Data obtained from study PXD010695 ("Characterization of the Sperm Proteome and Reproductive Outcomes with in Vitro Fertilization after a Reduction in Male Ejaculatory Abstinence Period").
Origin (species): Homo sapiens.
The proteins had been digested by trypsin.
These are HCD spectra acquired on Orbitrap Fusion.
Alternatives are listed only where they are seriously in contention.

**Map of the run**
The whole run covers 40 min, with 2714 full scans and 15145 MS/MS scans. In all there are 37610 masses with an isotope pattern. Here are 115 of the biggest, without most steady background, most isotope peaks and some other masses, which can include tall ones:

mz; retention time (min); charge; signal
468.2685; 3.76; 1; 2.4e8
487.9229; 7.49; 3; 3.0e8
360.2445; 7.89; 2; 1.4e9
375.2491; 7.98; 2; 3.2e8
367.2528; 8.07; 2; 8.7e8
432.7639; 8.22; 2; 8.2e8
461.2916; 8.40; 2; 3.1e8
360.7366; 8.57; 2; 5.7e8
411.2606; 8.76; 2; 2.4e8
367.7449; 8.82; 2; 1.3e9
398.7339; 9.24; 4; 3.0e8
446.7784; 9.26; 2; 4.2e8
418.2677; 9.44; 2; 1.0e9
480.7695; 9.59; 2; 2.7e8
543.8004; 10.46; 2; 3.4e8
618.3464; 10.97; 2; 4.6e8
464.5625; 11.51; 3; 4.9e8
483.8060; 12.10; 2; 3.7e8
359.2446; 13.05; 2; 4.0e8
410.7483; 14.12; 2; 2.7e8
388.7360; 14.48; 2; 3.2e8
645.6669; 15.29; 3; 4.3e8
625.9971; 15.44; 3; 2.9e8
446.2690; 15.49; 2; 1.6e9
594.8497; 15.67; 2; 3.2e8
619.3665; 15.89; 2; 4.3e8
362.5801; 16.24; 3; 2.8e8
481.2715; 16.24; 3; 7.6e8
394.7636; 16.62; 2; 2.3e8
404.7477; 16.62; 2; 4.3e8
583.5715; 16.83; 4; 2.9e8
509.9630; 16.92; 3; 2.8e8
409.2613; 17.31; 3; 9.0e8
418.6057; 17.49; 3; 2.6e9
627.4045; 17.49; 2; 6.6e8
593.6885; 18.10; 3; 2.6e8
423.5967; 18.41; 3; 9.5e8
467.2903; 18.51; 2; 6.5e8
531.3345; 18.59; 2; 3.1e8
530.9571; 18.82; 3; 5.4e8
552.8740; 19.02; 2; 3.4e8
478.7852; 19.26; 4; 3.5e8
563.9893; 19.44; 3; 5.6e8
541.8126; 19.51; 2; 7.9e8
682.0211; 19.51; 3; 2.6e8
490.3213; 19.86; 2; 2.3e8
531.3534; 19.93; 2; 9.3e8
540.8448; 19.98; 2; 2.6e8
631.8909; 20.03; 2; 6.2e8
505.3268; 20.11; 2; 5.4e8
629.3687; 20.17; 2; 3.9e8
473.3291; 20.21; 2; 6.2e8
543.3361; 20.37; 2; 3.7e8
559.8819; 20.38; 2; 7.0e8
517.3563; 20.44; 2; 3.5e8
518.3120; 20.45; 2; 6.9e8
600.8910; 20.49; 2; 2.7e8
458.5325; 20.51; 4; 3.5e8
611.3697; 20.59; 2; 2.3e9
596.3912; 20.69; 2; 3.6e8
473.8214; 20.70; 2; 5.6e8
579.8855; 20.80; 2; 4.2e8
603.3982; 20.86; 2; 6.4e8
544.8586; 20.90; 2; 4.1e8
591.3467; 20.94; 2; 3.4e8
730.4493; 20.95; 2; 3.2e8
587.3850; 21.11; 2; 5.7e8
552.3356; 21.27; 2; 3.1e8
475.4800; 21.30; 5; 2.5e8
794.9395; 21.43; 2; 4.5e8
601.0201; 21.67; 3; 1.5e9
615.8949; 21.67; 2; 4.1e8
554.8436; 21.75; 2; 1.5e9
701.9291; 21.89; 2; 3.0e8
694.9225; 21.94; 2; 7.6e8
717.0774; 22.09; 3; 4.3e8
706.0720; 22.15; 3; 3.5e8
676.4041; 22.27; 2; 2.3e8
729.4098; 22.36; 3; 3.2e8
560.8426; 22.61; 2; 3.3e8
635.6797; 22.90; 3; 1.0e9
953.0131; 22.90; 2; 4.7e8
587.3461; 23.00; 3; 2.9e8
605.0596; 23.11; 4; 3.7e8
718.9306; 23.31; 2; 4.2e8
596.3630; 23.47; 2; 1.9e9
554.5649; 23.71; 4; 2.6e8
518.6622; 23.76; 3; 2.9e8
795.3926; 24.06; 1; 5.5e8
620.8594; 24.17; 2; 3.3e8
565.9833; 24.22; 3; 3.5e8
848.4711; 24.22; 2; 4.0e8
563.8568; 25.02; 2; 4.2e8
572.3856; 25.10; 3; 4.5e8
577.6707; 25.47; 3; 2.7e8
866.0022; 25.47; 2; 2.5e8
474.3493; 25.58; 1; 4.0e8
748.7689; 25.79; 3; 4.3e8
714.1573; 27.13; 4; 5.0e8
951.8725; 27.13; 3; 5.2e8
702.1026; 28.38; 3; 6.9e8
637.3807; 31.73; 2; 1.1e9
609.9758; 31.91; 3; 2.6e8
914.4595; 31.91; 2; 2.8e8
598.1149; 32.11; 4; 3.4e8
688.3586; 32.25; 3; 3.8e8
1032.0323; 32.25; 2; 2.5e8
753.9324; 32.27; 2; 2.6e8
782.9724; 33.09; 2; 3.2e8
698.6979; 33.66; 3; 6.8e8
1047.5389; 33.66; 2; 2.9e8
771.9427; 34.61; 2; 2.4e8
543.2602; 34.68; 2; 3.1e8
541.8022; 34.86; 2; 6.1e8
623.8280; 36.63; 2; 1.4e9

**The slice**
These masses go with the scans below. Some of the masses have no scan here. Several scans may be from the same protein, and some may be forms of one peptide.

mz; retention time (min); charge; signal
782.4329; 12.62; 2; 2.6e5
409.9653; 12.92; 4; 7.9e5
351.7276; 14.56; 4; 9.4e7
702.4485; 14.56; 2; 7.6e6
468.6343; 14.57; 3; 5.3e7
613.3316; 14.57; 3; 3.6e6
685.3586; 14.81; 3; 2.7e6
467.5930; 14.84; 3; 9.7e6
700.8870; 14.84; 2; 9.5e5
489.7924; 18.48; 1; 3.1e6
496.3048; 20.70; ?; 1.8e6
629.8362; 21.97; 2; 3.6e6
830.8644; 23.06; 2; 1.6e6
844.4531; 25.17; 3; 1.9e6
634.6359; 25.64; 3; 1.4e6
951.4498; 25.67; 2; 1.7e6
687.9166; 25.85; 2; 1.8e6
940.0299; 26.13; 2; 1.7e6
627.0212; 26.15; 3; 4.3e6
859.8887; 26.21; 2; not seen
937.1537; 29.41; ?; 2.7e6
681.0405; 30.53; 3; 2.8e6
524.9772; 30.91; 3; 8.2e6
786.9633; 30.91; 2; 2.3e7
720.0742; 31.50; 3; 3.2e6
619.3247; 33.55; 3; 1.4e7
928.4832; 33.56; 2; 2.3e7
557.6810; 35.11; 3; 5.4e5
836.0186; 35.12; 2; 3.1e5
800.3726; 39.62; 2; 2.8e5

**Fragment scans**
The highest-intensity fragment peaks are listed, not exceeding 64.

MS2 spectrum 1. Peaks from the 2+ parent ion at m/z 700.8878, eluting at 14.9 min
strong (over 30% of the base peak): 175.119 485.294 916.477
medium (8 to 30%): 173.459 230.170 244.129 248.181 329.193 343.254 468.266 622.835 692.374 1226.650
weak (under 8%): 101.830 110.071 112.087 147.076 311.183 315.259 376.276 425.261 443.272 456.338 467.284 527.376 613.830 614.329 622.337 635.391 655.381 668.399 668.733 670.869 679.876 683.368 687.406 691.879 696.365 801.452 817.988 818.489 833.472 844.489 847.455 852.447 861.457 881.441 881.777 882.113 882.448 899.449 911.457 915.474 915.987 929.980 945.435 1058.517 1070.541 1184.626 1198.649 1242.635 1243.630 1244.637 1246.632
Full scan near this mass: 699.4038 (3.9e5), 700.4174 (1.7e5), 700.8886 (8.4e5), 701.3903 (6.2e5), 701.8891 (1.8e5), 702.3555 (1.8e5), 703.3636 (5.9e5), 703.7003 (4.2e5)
Peptide call: (+229.16)-ILAC(+57.02)NDPGRR (confidence 0.99)
Source protein: TBC1 domain family member 24 (TBC1D24, Q9ULP9)
Interpreted peaks: y1 (175.119), y4 (485.294), y8 (945.435), y9 (1058.517), b1 (343.254), b2 (456.338), b3 (527.376), b4 (687.406), b5 (801.452), b6 (916.477), b8 (1070.541), b9 (1226.650), b9(2+) (613.830), y4-H2O (467.284), y4-NH3 (468.266), b6-NH3 (899.449), a1 (315.259), a9 (1198.649), prec-H2O(2+) (691.879), prec-NH3(2+) (692.374), PGR internal (311.183), R-NH3 immonium (112.087), cleaved tag (230.170), b9(2+) isotope (614.329)

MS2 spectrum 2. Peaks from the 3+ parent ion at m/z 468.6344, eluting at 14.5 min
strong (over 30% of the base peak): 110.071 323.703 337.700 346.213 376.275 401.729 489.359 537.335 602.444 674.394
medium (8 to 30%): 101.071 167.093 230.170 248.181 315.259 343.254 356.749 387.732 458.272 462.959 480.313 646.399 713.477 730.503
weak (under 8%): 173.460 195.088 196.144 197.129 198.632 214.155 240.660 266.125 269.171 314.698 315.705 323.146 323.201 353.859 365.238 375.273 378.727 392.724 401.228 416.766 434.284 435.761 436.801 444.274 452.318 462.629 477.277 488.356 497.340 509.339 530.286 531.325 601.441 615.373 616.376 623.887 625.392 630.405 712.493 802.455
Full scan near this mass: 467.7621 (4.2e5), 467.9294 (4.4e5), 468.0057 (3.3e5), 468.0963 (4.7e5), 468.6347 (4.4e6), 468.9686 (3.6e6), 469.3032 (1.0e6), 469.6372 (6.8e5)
Peptide call: (+229.16)-LHGHQILK(+229.16) (confidence 0.99)
Source protein: Nuclear pore membrane glycoprotein 210-like (NUP210L, Q5VU65)
Interpreted peaks: y1 (376.275), y2 (489.359), y3 (602.444), y4 (730.503), y5(2+) (434.284), y7(2+) (531.325), b1 (343.254), b2 (480.313), b2(2+) (240.660), b3 (537.335), b3(2+) (269.171), b4 (674.394), b4(2+) (337.700), b5 (802.455), b5(2+) (401.729), b6(2+) (458.272), y4-H2O (712.493), y4-NH3 (713.477), b5-H2O(2+) (392.724), a1 (315.259), a2 (452.318), a3 (509.339), a4 (646.399), prec-H2O(3+) (462.629), prec-NH3(3+) (462.959), HG-CO internal (167.093), HG internal (195.088), HQ internal (266.125), GHQ internal (323.146), Q immonium (101.071), H immonium (110.071), cleaved tag (230.170)

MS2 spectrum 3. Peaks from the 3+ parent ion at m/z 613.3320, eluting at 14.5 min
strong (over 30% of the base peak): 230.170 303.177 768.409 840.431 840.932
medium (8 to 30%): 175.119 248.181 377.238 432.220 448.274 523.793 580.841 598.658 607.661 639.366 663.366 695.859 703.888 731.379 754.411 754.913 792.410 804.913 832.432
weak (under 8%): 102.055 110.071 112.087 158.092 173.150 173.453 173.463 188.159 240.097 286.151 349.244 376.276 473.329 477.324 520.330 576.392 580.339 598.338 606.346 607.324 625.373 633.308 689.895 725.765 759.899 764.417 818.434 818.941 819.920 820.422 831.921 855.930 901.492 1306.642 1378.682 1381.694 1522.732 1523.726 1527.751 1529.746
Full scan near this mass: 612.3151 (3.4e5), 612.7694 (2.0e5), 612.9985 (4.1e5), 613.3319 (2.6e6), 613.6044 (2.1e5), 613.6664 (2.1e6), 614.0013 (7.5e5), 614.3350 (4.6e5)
Peptide call: (+229.16)-FAGTGEQK(+229.16)EEQR (confidence 0.99)
Source protein: Deoxyribonuclease TATDN3 (TATDN3, Q17R31)
Interpreted peaks: y1 (175.119), y2 (303.177), y3 (432.220), y6(2+) (523.793), y10(2+) (695.859), y11(2+) (731.379), b1 (377.238), b2 (448.274), b4 (606.346), b5 (663.366), b6 (792.410), b8(2+) (639.366), b9(2+) (703.888), b10(2+) (768.409), b11(2+) (832.432), y1-NH3 (158.092), y2-NH3 (286.151), y5-NH3 (901.492), b10-NH3(2+) (759.899), a1 (349.244), a6 (764.417), prec-H2O(3+) (607.324), prec-NH3(3+) (607.661), E immonium (102.055), R-NH3 immonium (112.087), cleaved tag (230.170)

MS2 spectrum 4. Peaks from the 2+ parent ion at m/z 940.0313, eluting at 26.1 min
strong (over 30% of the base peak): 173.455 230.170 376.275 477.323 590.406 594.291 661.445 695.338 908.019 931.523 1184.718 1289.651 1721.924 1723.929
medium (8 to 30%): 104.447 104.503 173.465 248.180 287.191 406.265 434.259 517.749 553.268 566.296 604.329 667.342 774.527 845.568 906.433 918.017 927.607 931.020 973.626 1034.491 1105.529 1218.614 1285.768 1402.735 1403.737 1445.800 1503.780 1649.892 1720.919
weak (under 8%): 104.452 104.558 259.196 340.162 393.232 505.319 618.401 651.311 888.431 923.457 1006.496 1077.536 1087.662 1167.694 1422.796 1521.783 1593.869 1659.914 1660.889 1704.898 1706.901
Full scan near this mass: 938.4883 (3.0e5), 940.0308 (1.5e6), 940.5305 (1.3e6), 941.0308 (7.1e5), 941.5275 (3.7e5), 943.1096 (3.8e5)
Peptide call: (+229.16)-GFC(+57.02)TPNQALAITK(+229.16) (confidence 0.99)
Source protein: Nuclear pore membrane glycoprotein 210-like (NUP210L, Q5VU65)
Interpreted peaks: y1 (376.275), y2 (477.323), y3 (590.406), y4 (661.445), y5 (774.527), y6 (845.568), y7 (973.626), y8 (1087.662), y9 (1184.718), y10 (1285.768), y11 (1445.800), b1 (287.191), b2 (434.259), b3 (594.291), b4 (695.338), b6 (906.433), b7 (1034.491), b8 (1105.529), b9 (1218.614), b10 (1289.651), b11 (1402.735), b12 (1503.780), y9-NH3 (1167.694), b6-H2O (888.431), a1 (259.196), a2 (406.265), a3 (566.296), a4 (667.342), a7 (1006.496), a8 (1077.536), prec-H2O(2+) (931.020), prec-NH3(2+) (931.523), PNQ internal (340.162), cleaved tag (230.170), b11 isotope (1403.737)

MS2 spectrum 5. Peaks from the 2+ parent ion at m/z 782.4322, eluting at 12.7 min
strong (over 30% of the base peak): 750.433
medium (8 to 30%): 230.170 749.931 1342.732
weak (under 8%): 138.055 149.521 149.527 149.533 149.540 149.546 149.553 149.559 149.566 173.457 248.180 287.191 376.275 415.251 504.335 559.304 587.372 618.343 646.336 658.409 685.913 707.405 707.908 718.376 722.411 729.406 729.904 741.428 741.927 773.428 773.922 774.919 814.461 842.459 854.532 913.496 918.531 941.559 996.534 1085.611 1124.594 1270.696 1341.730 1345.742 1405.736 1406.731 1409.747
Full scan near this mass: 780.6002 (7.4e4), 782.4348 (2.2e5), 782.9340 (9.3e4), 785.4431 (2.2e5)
Peptide call: (+229.16)-GQGSSPVAM(+15.99)QK(+229.16) (confidence 0.90)
Source protein: Vinculin (VCL, P18206)
Interpreted peaks: y1 (376.275), y2 (504.335), y4 (722.411), y6 (918.531), b1 (287.191), b2 (415.251), b4 (559.304), b5 (646.336), b7 (842.459), b8 (913.496), y3-CH4SO (587.372), y4-CH4SO (658.409), y6-CH4SO (854.532), y7-CH4SO (941.559), y9-CH4SO (1085.611), b9-CH4SO (996.534), b10-CH4SO (1124.594), a5 (618.343), a7 (814.461), prec-CH4SO(2+) (750.433), prec-H2O(2+) (773.428), prec-NH3(2+) (773.922), cleaved tag (230.170)

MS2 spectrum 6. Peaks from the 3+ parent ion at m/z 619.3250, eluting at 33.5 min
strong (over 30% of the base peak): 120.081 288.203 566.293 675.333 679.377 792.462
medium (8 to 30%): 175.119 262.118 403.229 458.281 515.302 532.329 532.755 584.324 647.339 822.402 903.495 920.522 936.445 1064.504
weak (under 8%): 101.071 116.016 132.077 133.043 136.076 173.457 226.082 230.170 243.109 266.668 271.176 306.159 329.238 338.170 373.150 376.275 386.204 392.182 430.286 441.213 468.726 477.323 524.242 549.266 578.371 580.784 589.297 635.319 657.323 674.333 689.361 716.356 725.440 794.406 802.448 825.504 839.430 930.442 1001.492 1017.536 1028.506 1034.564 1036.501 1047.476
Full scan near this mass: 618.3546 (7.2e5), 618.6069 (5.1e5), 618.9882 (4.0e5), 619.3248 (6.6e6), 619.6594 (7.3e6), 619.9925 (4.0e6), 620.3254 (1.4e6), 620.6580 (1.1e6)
Peptide call: (+229.16)-VEGC(+57.02)FNQLLYDIR (confidence 0.99)
Source protein: Tetraspanin-1 (TSPAN1, O60635)
Interpreted peaks: y1 (175.119), y2 (288.203), y3 (403.229), y4 (566.293), y5 (679.377), y6 (792.462), y7 (920.522), y8 (1034.564), b1 (329.238), b2 (458.281), b3 (515.302), b4 (675.333), b5 (822.402), b6 (936.445), b7 (1064.504), y2-NH3 (271.176), y3-NH3 (386.204), y4-NH3 (549.266), y7-NH3 (903.495), y8-NH3 (1017.536), b4-H2O (657.323), b7-NH3 (1047.476), a2 (430.286), a4 (647.339), a5 (794.406), NQ internal (243.109), FN internal (262.118), LYD internal (392.182), Q immonium (101.071), F immonium (120.081), C(cam) immonium (133.043), Y immonium (136.076), cleaved tag (230.170)

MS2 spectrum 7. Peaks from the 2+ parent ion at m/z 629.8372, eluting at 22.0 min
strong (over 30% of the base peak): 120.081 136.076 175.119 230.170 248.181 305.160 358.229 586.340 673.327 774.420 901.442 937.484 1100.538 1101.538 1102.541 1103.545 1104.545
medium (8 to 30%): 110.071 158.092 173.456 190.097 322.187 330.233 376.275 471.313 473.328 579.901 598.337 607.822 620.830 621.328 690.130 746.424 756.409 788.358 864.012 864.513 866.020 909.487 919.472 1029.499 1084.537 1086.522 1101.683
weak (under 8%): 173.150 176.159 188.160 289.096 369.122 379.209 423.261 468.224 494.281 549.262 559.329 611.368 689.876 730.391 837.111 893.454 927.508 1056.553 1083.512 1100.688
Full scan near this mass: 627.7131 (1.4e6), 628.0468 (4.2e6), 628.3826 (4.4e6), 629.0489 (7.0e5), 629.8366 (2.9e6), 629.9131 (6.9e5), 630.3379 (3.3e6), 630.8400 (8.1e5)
Peptide call: (+229.16)-QLDSTYFR (confidence 0.99)
Source protein: Regulator of G-protein signaling 22 (RGS22, Q8NE09)
Interpreted peaks: y1 (175.119), y2 (322.187), y5 (673.327), y6 (788.358), y7 (901.442), b1 (358.229), b2 (471.313), b3 (586.340), b5 (774.420), b6 (937.484), y1-NH3 (158.092), y2-NH3 (305.160), y3-NH3 (468.224), b5-H2O (756.409), b6-H2O (919.472), a1 (330.233), a5 (746.424), a6 (909.487), prec-H2O(2+) (620.830), prec-NH3(2+) (621.328), F immonium (120.081), Y immonium (136.076), cleaved tag (230.170)

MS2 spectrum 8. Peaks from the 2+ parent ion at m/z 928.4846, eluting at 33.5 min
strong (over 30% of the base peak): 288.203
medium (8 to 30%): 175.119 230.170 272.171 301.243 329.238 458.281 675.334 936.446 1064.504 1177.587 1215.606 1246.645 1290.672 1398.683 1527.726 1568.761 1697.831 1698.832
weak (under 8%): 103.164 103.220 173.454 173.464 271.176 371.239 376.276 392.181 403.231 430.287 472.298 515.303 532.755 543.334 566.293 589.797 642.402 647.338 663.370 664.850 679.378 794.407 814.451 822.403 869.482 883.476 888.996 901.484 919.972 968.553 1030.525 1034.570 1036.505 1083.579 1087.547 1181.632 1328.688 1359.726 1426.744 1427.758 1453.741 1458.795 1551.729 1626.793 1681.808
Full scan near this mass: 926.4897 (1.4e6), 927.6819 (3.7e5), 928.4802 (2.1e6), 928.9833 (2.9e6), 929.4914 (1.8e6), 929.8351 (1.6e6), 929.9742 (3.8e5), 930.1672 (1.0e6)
Same neutral mass as scan 6, at another charge and at about the same time. The peaks in common include scan 6's b6, b7, y1, y2, y3, y4, y5 and y8.
Peptide call: (+229.16)-VEGC(+57.02)FNQLLYDIR (confidence 0.99)
Source protein: Tetraspanin-1 (TSPAN1, O60635)
Interpreted peaks: y1 (175.119), y2 (288.203), y3 (403.231), y4 (566.293), y5 (679.378), y8 (1034.570), y9 (1181.632), y11 (1398.683), y12 (1527.726), b1 (329.238), b2 (458.281), b3 (515.303), b4 (675.334), b5 (822.403), b6 (936.446), b7 (1064.504), b8 (1177.587), b9 (1290.672), b10 (1453.741), b11 (1568.761), y2-NH3 (271.176), b11-NH3 (1551.729), a1 (301.243), a2 (430.287), a4 (647.338), a5 (794.407), a7 (1036.505), prec-NH3(2+) (919.972), LYD internal (392.181), cleaved tag (230.170)

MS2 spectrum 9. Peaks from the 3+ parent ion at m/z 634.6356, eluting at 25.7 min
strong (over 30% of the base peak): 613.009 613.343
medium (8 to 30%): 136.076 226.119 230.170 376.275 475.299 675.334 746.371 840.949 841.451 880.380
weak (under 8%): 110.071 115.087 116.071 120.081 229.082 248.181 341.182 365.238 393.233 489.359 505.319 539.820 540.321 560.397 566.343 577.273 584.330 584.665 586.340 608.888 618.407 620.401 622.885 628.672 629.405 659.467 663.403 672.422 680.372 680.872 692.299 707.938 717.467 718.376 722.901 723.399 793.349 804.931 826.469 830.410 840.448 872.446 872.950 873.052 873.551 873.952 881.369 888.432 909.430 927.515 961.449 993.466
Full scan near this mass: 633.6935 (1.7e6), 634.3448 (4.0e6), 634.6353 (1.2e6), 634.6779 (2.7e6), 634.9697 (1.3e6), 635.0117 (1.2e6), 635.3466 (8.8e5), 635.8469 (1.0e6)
Peptide call: (+229.16)-EVC(+57.02)GAYLSTDWSER (confidence 0.99)
Source protein: TBC1 domain family member 24 (TBC1D24, Q9ULP9)
Interpreted peaks: y4 (577.273), y5 (692.299), y6 (793.349), y7 (880.380), y8 (993.466), b4 (675.334), b5 (746.371), b6 (909.430), a5 (718.376), Y immonium (136.076), cleaved tag (230.170)

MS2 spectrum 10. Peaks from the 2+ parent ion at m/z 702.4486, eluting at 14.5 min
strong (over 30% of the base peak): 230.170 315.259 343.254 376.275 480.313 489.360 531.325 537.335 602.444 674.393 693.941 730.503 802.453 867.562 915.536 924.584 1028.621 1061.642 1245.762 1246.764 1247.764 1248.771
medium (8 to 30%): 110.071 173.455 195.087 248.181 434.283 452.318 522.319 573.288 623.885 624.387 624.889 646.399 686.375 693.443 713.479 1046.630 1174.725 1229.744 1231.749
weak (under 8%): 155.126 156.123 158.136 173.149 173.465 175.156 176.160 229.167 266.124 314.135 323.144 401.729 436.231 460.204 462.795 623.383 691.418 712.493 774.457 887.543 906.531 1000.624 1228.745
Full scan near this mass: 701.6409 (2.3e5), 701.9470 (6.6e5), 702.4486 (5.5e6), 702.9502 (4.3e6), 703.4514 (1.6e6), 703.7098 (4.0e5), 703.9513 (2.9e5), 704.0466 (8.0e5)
Same neutral mass as scan 2, at another charge and at about the same time. The peaks in common include that scan's b5, b5(2+), y1, y2, y3, y4, y5(2+) and y7(2+).
Peptide call: (+229.16)-LHGHQILK(+229.16) (confidence 0.99)
Source protein: Nuclear pore membrane glycoprotein 210-like (NUP210L, Q5VU65)
Interpreted peaks: y1 (376.275), y2 (489.360), y3 (602.444), y4 (730.503), y5 (867.562), y5(2+) (434.283), y6 (924.584), y6(2+) (462.795), y7 (1061.642), y7(2+) (531.325), b1 (343.254), b2 (480.313), b3 (537.335), b4 (674.393), b5 (802.453), b5(2+) (401.729), b6 (915.536), b7 (1028.621), y4-H2O (712.493), y4-NH3 (713.479), a1 (315.259), a2 (452.318), a4 (646.399), a5 (774.457), a6 (887.543), a7 (1000.624), prec-H2O(2+) (693.443), prec-NH3(2+) (693.941), HG internal (195.087), HQ internal (266.124), GHQ internal (323.144), GHQI internal (436.231), HGHQ internal (460.204), H immonium (110.071), cleaved tag (230.170)

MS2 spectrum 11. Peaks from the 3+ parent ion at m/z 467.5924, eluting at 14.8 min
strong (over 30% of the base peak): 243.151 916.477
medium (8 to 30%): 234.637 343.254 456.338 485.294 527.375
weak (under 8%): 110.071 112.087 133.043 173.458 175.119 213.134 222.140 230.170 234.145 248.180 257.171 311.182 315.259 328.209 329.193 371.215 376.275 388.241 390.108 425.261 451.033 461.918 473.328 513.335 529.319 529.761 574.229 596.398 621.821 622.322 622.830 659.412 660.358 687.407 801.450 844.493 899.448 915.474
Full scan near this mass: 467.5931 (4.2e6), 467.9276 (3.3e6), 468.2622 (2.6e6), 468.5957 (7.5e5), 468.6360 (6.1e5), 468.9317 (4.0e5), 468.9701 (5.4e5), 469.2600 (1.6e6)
Same neutral mass as scan 1, in a different charge state and at about the same time. Recurring here: scan 1's b1, b2, b3, b4, b5, b6, y1 and y4.
Peptide call: (+229.16)-ILAC(+57.02)NDPGRR (confidence 0.99)
Source protein: TBC1 domain family member 24 (TBC1D24, Q9ULP9)
Interpreted peaks: y1 (175.119), y3 (388.241), y4 (485.294), y4(2+) (243.151), y9(2+) (529.761), b1 (343.254), b2 (456.338), b3 (527.375), b4 (687.407), b5 (801.450), b6 (916.477), y3-NH3 (371.215), y4-NH3(2+) (234.637), b6-NH3 (899.448), a1 (315.259), a4 (659.412), prec-NH3(3+) (461.918), PGR internal (311.182), C(+57.02)ND internal (390.108), R-NH3 immonium (112.087), C(cam) immonium (133.043), cleaved tag (230.170)

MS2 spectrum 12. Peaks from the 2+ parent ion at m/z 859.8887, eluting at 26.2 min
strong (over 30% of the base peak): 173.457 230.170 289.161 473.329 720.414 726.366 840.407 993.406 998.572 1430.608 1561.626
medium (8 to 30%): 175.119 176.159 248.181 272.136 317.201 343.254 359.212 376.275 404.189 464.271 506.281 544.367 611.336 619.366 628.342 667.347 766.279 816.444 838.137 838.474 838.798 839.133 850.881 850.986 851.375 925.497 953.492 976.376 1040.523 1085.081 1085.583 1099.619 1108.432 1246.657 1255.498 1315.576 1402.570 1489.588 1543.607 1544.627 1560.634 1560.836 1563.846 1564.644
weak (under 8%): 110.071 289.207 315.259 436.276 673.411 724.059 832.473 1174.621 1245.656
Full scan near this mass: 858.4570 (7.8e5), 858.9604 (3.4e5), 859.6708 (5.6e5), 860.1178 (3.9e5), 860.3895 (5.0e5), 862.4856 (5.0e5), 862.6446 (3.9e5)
Peptide call: (+229.16)-SFFDNISC(+57.02)DDNR (confidence 0.99)
Source protein: Protein LSM14 homolog A (LSM14A, Q8ND56)
Interpreted peaks: y1 (175.119), y2 (289.161), y3 (404.189), y6 (766.279), y8 (993.406), y9 (1108.432), y10 (1255.498), y11 (1402.570), b1 (317.201), b2 (464.271), b3 (611.336), b4 (726.366), b5 (840.407), b6 (953.492), b7 (1040.523), b9 (1315.576), b10 (1430.608), y2-NH3 (272.136), y8-NH3 (976.376), a1 (289.207), a2 (436.276), a6 (925.497), prec-H2O(2+) (850.881), prec-NH3(2+) (851.375), cleaved tag (230.170)

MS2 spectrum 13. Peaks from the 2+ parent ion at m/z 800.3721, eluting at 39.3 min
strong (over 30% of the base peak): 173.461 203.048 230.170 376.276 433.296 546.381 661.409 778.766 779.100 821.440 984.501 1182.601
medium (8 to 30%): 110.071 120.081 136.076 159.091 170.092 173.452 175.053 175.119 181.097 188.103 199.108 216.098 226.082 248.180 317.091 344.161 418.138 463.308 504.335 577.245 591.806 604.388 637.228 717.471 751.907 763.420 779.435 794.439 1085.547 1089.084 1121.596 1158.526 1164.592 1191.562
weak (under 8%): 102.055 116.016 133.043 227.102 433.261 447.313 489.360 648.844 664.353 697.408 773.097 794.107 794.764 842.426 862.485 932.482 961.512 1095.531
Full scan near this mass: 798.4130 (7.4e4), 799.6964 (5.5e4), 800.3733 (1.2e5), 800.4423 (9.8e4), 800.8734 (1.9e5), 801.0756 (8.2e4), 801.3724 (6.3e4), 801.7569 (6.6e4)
Peptide call: (+42.01)-C(+57.02)NTPTYC(+57.02)DLGK(+229.16) (confidence 0.99)
Source protein: Non-selective voltage-gated ion channel VDAC3 (VDAC3, Q9Y277)
Interpreted peaks: y1 (376.276), y2 (433.296), y3 (546.381), y4 (661.409), y5 (821.440), y6 (984.501), y7 (1085.547), y8 (1182.601), y8(2+) (591.806), b1 (203.048), b2 (317.091), b3 (418.138), y8-H2O (1164.592), a1 (175.053), TP-H2O internal (181.097), NT-CO internal (188.103), TP internal (199.108), NT internal (216.098), PTYC(+57.02)D internal (637.228), C(cam) immonium (133.043), Y immonium (136.076), cleaved tag (230.170)

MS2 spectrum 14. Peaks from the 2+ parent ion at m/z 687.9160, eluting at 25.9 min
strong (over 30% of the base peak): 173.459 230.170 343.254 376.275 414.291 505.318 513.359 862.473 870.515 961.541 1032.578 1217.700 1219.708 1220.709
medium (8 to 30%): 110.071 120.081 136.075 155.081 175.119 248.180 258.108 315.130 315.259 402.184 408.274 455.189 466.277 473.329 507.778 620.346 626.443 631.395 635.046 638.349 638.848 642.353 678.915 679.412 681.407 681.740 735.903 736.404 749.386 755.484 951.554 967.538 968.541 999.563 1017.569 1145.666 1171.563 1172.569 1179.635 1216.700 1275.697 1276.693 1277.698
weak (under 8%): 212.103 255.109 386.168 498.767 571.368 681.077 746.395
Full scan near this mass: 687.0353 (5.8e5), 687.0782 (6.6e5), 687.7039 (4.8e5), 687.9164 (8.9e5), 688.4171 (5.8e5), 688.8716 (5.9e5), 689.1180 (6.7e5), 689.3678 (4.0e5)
Peptide call: (+229.16)-LAVLEDEK(+229.16) (confidence 0.99)
Source protein: Regulator of G-protein signaling 22 (RGS22, Q8NE09)
Interpreted peaks: y1 (376.275), y2 (505.318), y3 (620.346), y4 (749.386), y5 (862.473), y6 (961.541), y7 (1032.578), b1 (343.254), b2 (414.291), b3 (513.359), b4 (626.443), b5 (755.484), b6 (870.515), b7 (999.563), a1 (315.259), prec-H2O(2+) (678.915), cleaved tag (230.170), prec-H2O(2+) isotope (679.412)

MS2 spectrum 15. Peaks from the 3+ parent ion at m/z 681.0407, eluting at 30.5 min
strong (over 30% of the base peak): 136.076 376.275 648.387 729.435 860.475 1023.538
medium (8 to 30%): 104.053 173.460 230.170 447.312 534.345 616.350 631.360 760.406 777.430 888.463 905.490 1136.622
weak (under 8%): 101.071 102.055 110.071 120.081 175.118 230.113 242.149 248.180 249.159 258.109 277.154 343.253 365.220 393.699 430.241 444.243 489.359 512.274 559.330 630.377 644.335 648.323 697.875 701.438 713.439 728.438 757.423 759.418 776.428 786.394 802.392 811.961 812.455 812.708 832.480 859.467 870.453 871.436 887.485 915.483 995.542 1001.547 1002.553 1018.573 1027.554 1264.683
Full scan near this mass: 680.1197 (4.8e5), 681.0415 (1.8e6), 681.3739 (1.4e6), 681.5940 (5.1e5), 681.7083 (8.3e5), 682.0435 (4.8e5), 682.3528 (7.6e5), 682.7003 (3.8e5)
Peptide call: (+229.16)-ISEGLMYLQENSAK(+229.16) (confidence 0.99)
Source protein: Glypican-2 (GPC2, Q8N158)
Interpreted peaks: y1 (376.275), y2 (447.312), y3 (534.345), y4 (648.387), y5 (777.430), y6 (905.490), y7 (1018.573), b1 (343.253), b3 (559.330), b4 (616.350), b5 (729.435), b6 (860.475), b7 (1023.538), b8 (1136.622), b9 (1264.683), y4-H2O (630.377), y4-NH3 (631.360), y5-H2O (759.418), y5-NH3 (760.406), y6-H2O (887.485), y6-NH3 (888.463), y6-H2O(2+) (444.243), y7-NH3 (1001.547), y9-NH3(2+) (648.323), a5 (701.438), a6 (832.480), a7 (995.542), QE-CO internal (230.113), LQ internal (242.149), YL-CO internal (249.159), QE internal (258.109), YL internal (277.154), Q immonium (101.071), E immonium (102.055), M immonium (104.053), Y immonium (136.076), cleaved tag (230.170), y7-NH3 isotope (1002.553)

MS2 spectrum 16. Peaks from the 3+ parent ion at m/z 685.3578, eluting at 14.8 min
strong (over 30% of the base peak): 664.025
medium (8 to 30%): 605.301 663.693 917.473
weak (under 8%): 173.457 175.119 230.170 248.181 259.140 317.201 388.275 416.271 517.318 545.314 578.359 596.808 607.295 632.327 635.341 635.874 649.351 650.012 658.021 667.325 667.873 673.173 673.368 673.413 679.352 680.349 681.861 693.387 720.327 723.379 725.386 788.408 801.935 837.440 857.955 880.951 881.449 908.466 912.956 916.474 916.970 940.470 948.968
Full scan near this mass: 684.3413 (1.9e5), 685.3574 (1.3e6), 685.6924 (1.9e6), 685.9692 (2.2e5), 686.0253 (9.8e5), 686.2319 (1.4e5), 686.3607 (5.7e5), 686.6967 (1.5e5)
Peptide call: (+229.16)-SVEM(+15.99)VAK(+229.16)DDGSGQTR (confidence 0.99)
Source protein: Nuclear pore membrane glycoprotein 210-like (NUP210L, Q5VU65)
Interpreted peaks: y1 (175.119), y6 (605.301), y7 (720.327), y9(2+) (596.808), y10(2+) (632.327), y11(2+) (681.861), b1 (317.201), b2 (416.271), b3 (545.314), b8(2+) (667.873), b9(2+) (725.386), b14(2+) (940.470), y2-NH3 (259.140), b11-H2O(2+) (788.408), b13-H2O(2+) (880.951), a2 (388.275), a3 (517.318), prec-CH4SO(3+) (664.025), prec-H2O(3+) (679.352), cleaved tag (230.170), b13-H2O(2+) isotope (881.449)

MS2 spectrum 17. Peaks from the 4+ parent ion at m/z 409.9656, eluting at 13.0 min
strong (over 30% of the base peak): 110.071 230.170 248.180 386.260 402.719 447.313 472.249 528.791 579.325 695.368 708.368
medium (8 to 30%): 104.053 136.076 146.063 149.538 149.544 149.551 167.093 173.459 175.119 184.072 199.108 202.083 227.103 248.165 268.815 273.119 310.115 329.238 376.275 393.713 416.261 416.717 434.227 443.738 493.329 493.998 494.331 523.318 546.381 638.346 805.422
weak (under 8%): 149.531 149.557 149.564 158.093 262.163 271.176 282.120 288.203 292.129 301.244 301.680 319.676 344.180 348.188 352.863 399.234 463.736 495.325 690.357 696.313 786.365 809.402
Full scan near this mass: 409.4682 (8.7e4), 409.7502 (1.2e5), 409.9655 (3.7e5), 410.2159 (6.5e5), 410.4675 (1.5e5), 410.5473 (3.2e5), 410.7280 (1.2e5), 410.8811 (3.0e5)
Peptide call: (+229.16)-VGHDGHPEYQIR (confidence 0.99)
Source protein: Cullin-7 (CUL7, Q14999)
Interpreted peaks: y1 (175.119), y2 (288.203), y3 (416.261), y4 (579.325), y5 (708.368), y6 (805.422), b1 (329.238), b2 (386.260), b3 (523.318), b3(2+) (262.163), b4 (638.346), b4(2+) (319.676), b5 (695.368), b5(2+) (348.188), b6(2+) (416.717), y1-NH3 (158.093), y2-NH3 (271.176), y3-NH3 (399.234), y5-H2O (690.357), a1 (301.244), a3 (495.325), PE-CO internal (199.108), PE internal (227.103), YQ internal (292.129), GHD internal (310.115), H immonium (110.071), Y immonium (136.076), cleaved tag (230.170)

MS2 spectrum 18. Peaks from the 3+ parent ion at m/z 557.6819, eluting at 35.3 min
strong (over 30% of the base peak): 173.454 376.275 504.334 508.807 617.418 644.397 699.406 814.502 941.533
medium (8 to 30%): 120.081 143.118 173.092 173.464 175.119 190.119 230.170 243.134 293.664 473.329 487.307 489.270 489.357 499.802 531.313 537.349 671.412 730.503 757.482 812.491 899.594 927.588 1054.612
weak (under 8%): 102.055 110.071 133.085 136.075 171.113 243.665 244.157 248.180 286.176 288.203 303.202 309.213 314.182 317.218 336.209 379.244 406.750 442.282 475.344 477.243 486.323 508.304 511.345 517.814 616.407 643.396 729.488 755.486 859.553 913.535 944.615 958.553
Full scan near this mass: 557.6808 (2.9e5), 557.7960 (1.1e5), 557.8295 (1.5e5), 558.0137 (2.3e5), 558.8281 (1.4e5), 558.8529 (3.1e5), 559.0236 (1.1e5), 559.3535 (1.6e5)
Peptide call: (+229.16)-AMGPILEILQK(+229.16) (confidence 0.99)
Source protein: Uncharacterized protein C12orf60 (C12orf60, Q5U649)
Interpreted peaks: y1 (376.275), y2 (504.334), y3 (617.418), y3(2+) (309.213), y4 (730.503), y5 (859.553), b3 (489.270), b5 (699.406), b6 (812.491), b7 (941.533), b8 (1054.612), y2-H2O (486.323), y2-NH3 (487.307), y2-NH3(2+) (244.157), a5 (671.412), a7 (913.535), E immonium (102.055), cleaved tag (230.170)

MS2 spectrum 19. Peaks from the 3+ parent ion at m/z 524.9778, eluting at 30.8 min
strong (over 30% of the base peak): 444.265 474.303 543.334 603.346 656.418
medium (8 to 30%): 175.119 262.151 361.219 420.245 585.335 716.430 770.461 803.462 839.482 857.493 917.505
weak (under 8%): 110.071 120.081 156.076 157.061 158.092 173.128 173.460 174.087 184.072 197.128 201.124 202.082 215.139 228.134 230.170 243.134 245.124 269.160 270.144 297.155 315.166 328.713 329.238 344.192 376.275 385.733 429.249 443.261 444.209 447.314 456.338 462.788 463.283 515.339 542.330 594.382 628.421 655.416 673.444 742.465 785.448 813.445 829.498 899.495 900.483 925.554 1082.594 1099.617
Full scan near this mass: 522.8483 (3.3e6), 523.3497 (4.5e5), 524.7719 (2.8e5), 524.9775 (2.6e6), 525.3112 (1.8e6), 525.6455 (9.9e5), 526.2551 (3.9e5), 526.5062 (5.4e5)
Peptide call: (+229.16)-VDVINSIEIVSR (confidence 0.99)
Source protein: Nuclear pore membrane glycoprotein 210-like (NUP210L, Q5VU65)
Interpreted peaks: y1 (175.119), y2 (262.151), y3 (361.219), y4 (474.303), y5 (603.346), y6 (716.430), y7 (803.462), y8 (917.505), b1 (329.238), b2 (444.265), b3 (543.334), b4 (656.418), b5 (770.461), b6 (857.493), b8 (1099.617), y1-NH3 (158.092), y2-NH3 (245.124), y3-NH3 (344.192), y5-H2O (585.335), y7-H2O (785.448), y8-H2O (899.495), y8-NH3 (900.483), b6-H2O (839.482), b8-NH3 (1082.594), a3 (515.339), a4 (628.421), a5 (742.465), a6 (829.498), SI-CO internal (173.128), NS-CO internal (174.087), NS-H2O internal (184.072), SI internal (201.124), NS internal (202.082), IE-CO internal (215.139), IN internal (228.134), IE internal (243.134), INS-H2O internal (297.155), INS internal (315.166), NSIE internal (444.209), cleaved tag (230.170)

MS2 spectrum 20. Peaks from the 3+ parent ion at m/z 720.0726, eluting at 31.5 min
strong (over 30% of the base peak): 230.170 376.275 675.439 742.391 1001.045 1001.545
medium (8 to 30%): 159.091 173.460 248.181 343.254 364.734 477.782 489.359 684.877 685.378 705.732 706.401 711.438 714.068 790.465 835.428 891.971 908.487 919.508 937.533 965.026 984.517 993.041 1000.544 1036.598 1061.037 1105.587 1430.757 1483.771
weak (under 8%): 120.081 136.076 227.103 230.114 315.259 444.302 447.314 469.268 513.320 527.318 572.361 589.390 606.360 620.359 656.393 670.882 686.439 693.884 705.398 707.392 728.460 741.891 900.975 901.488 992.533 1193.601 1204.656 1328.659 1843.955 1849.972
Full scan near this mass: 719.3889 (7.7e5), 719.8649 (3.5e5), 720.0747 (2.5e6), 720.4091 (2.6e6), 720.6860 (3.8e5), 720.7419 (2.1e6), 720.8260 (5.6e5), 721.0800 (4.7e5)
Peptide call: (+229.16)-ITQRPEVWEDWLK(+229.16) (confidence 0.99)
Source protein: Putative malate dehydrogenase 1B (MDH1B, Q5I0G3)
Interpreted peaks: y1 (376.275), y2 (489.359), y3 (675.439), y4 (790.465), y5 (919.508), y6 (1105.587), y7 (1204.656), y9 (1430.757), y12(2+) (908.487), b1 (343.254), b2 (444.302), b3 (572.361), b4 (728.460), b4(2+) (364.734), b6(2+) (477.782), b7(2+) (527.318), b8(2+) (620.359), b9(2+) (684.877), b10 (1483.771), b10(2+) (742.391), b11(2+) (835.428), b12(2+) (891.971), b4-NH3 (711.438), b6-NH3 (937.533), b6-NH3(2+) (469.268), b7-NH3 (1036.598), a1 (315.259), prec-H2O(3+) (714.068), PE internal (227.103), TQ internal (230.114), W immonium (159.091), cleaved tag (230.170), b9(2+) isotope (685.378)

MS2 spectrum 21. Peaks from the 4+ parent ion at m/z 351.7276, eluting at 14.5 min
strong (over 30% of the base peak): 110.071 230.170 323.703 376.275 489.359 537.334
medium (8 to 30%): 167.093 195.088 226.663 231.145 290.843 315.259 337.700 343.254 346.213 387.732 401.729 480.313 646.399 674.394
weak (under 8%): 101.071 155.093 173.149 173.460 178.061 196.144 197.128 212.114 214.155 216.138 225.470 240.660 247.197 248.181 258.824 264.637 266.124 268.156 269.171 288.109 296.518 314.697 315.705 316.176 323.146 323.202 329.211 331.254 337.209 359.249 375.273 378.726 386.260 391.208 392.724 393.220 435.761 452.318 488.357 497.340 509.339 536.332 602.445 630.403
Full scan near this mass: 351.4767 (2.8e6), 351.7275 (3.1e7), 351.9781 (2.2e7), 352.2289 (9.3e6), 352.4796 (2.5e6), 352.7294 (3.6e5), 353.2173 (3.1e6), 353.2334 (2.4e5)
The same neutral mass as scan 2, at another charge and at about the same time. The peaks in common include that scan's b3, b3(2+), b4, b4(2+), b5(2+), y1, y2 and y3.
Peptide call: (+229.16)-LHGHQILK(+229.16) (confidence 0.99)
Source protein: Nuclear pore membrane glycoprotein 210-like (NUP210L, Q5VU65)
Interpreted peaks: y1 (376.275), y2 (489.359), y3 (602.445), b1 (343.254), b2 (480.313), b2(2+) (240.660), b3 (537.334), b3(2+) (269.171), b4 (674.394), b4(2+) (337.700), b4(3+) (225.470), b5(2+) (401.729), b5(3+) (268.156), y1-NH3 (359.249), b5-H2O(2+) (392.724), b5-NH3(2+) (393.220), a1 (315.259), a2 (452.318), a3 (509.339), a4 (646.399), HG-CO internal (167.093), HG internal (195.088), HQ internal (266.124), GHQ internal (323.146), Q immonium (101.071), H immonium (110.071), cleaved tag (230.170)

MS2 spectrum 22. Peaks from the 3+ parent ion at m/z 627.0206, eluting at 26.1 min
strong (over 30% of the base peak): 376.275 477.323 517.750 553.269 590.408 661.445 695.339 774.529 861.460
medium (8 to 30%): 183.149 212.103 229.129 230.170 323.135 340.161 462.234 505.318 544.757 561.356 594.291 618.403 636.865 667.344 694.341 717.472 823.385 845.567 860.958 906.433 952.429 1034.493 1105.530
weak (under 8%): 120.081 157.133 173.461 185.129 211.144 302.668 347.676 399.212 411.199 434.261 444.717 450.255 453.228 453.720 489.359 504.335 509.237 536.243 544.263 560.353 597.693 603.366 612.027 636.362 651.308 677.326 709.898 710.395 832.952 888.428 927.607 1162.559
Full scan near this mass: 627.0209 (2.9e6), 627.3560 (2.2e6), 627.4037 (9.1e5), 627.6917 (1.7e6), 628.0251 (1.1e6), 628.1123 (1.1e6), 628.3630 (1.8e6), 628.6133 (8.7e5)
The same neutral mass as scan 4, at another charge and at about the same time. The peaks in common include that scan's b7, b8, y1, y2, y3, y4, y5 and y6.
Peptide call: (+229.16)-GFC(+57.02)TPNQALAITK(+229.16) (confidence 0.99)
Source protein: Nuclear pore membrane glycoprotein 210-like (NUP210L, Q5VU65)
Interpreted peaks: y1 (376.275), y2 (477.323), y3 (590.408), y4 (661.445), y5 (774.529), y6 (845.567), b2 (434.261), b3 (594.291), b4 (695.339), b6 (906.433), b7 (1034.493), b8 (1105.530), b4-H2O (677.326), b6-H2O (888.428), a4 (667.344), AL-CO internal (157.133), AL internal (185.129), PN internal (212.103), PNQ internal (340.161), PNQA internal (411.199), F immonium (120.081), cleaved tag (230.170)

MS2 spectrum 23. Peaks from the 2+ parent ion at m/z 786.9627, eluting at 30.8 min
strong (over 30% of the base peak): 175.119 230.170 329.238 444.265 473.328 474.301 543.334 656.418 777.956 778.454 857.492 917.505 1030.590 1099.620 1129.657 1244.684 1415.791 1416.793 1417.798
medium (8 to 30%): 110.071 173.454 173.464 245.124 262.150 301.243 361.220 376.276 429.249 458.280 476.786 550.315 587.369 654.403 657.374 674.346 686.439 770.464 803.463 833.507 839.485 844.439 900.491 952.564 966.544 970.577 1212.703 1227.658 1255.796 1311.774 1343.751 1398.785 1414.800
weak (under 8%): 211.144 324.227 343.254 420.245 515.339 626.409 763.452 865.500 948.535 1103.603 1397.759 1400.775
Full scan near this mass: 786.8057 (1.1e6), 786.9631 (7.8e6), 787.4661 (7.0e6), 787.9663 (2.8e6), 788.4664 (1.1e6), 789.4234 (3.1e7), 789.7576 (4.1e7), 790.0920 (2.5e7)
The same neutral mass as scan 19, in a different charge state and at about the same time. Recurring here: scan 19's b6, b8, y1, y2, y3, y4, y7 and y8.
Peptide call: (+229.16)-VDVINSIEIVSR (confidence 0.99)
Source protein: Nuclear pore membrane glycoprotein 210-like (NUP210L, Q5VU65)
Interpreted peaks: y1 (175.119), y2 (262.150), y3 (361.220), y4 (474.301), y7 (803.463), y8 (917.505), y9 (1030.590), y10 (1129.657), y11 (1244.684), b1 (329.238), b2 (444.265), b3 (543.334), b4 (656.418), b5 (770.464), b6 (857.492), b7 (970.577), b8 (1099.620), b9 (1212.703), b10 (1311.774), y2-NH3 (245.124), y11-NH3 (1227.658), b6-H2O (839.485), b7-H2O (952.564), a1 (301.243), a3 (515.339), prec-H2O(2+) (777.956), prec-NH3(2+) (778.454), cleaved tag (230.170)

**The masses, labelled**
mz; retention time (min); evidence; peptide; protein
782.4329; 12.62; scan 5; (+229.16)-GQGSSPVAM(+15.99)QK(+229.16); VCL
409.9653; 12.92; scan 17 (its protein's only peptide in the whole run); (+229.16)-VGHDGHPEYQIR; CUL7 (rests on one peptide)
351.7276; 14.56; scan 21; (+229.16)-LHGHQILK(+229.16); NUP210L
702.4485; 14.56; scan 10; (+229.16)-LHGHQILK(+229.16); NUP210L
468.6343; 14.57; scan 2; (+229.16)-LHGHQILK(+229.16); NUP210L
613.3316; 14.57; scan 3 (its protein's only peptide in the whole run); (+229.16)-FAGTGEQK(+229.16)EEQR; TATDN3 (rests on one peptide)
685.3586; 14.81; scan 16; (+229.16)-SVEM(+15.99)VAK(+229.16)DDGSGQTR; NUP210L
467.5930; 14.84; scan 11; (+229.16)-ILAC(+57.02)NDPGRR; TBC1D24
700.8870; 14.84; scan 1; (+229.16)-ILAC(+57.02)NDPGRR; TBC1D24
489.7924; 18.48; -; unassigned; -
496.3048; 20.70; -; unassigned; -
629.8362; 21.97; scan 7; (+229.16)-QLDSTYFR; RGS22
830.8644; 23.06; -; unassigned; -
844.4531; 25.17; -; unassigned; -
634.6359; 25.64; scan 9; (+229.16)-EVC(+57.02)GAYLSTDWSER; TBC1D24
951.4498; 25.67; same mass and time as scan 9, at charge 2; (+229.16)-EVC(+57.02)GAYLSTDWSER; TBC1D24
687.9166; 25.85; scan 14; (+229.16)-LAVLEDEK(+229.16); RGS22
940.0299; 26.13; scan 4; (+229.16)-GFC(+57.02)TPNQALAITK(+229.16); NUP210L
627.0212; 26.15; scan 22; (+229.16)-GFC(+57.02)TPNQALAITK(+229.16); NUP210L
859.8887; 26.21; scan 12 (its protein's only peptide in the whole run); (+229.16)-SFFDNISC(+57.02)DDNR; LSM14A (rests on one peptide)
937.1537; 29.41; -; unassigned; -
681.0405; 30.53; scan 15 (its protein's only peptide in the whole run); (+229.16)-ISEGLMYLQENSAK(+229.16); GPC2 (rests on one peptide)
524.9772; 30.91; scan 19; (+229.16)-VDVINSIEIVSR; NUP210L
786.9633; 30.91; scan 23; (+229.16)-VDVINSIEIVSR; NUP210L
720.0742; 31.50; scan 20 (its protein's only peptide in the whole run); (+229.16)-ITQRPEVWEDWLK(+229.16); MDH1B (rests on one peptide)
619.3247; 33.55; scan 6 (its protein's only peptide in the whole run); (+229.16)-VEGC(+57.02)FNQLLYDIR; TSPAN1 (rests on one peptide)
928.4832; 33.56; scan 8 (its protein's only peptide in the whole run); (+229.16)-VEGC(+57.02)FNQLLYDIR; TSPAN1 (rests on one peptide)
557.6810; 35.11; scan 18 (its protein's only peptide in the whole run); (+229.16)-AMGPILEILQK(+229.16); C12orf60 (rests on one peptide)
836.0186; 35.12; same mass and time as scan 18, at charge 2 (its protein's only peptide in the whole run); (+229.16)-AMGPILEILQK(+229.16); C12orf60 (rests on one peptide)
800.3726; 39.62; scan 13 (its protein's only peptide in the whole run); (+42.01)-C(+57.02)NTPTYC(+57.02)DLGK(+229.16); VDAC3 (rests on one peptide)

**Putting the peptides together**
- Scans 1, 9 and 11: 2 peptides of TBC1 domain family member 24 (TBC1D24, Q9ULP9). These scans cover residues 158-167 and 402-415 of its 559 residues.
- Scans 2, 4, 10, 16, 19, 21, 22 and 23: 4 peptides of Nuclear pore membrane glycoprotein 210-like (NUP210L, Q5VU65). These scans cover residues 125-136, 835-857 and 1594-1606 of its 1888 residues.
- Scans 7 and 14: 2 peptides of Regulator of G-protein signaling 22 (RGS22, Q8NE09). These scans cover residues 796-803 and 1163-1170 of its 1264 residues.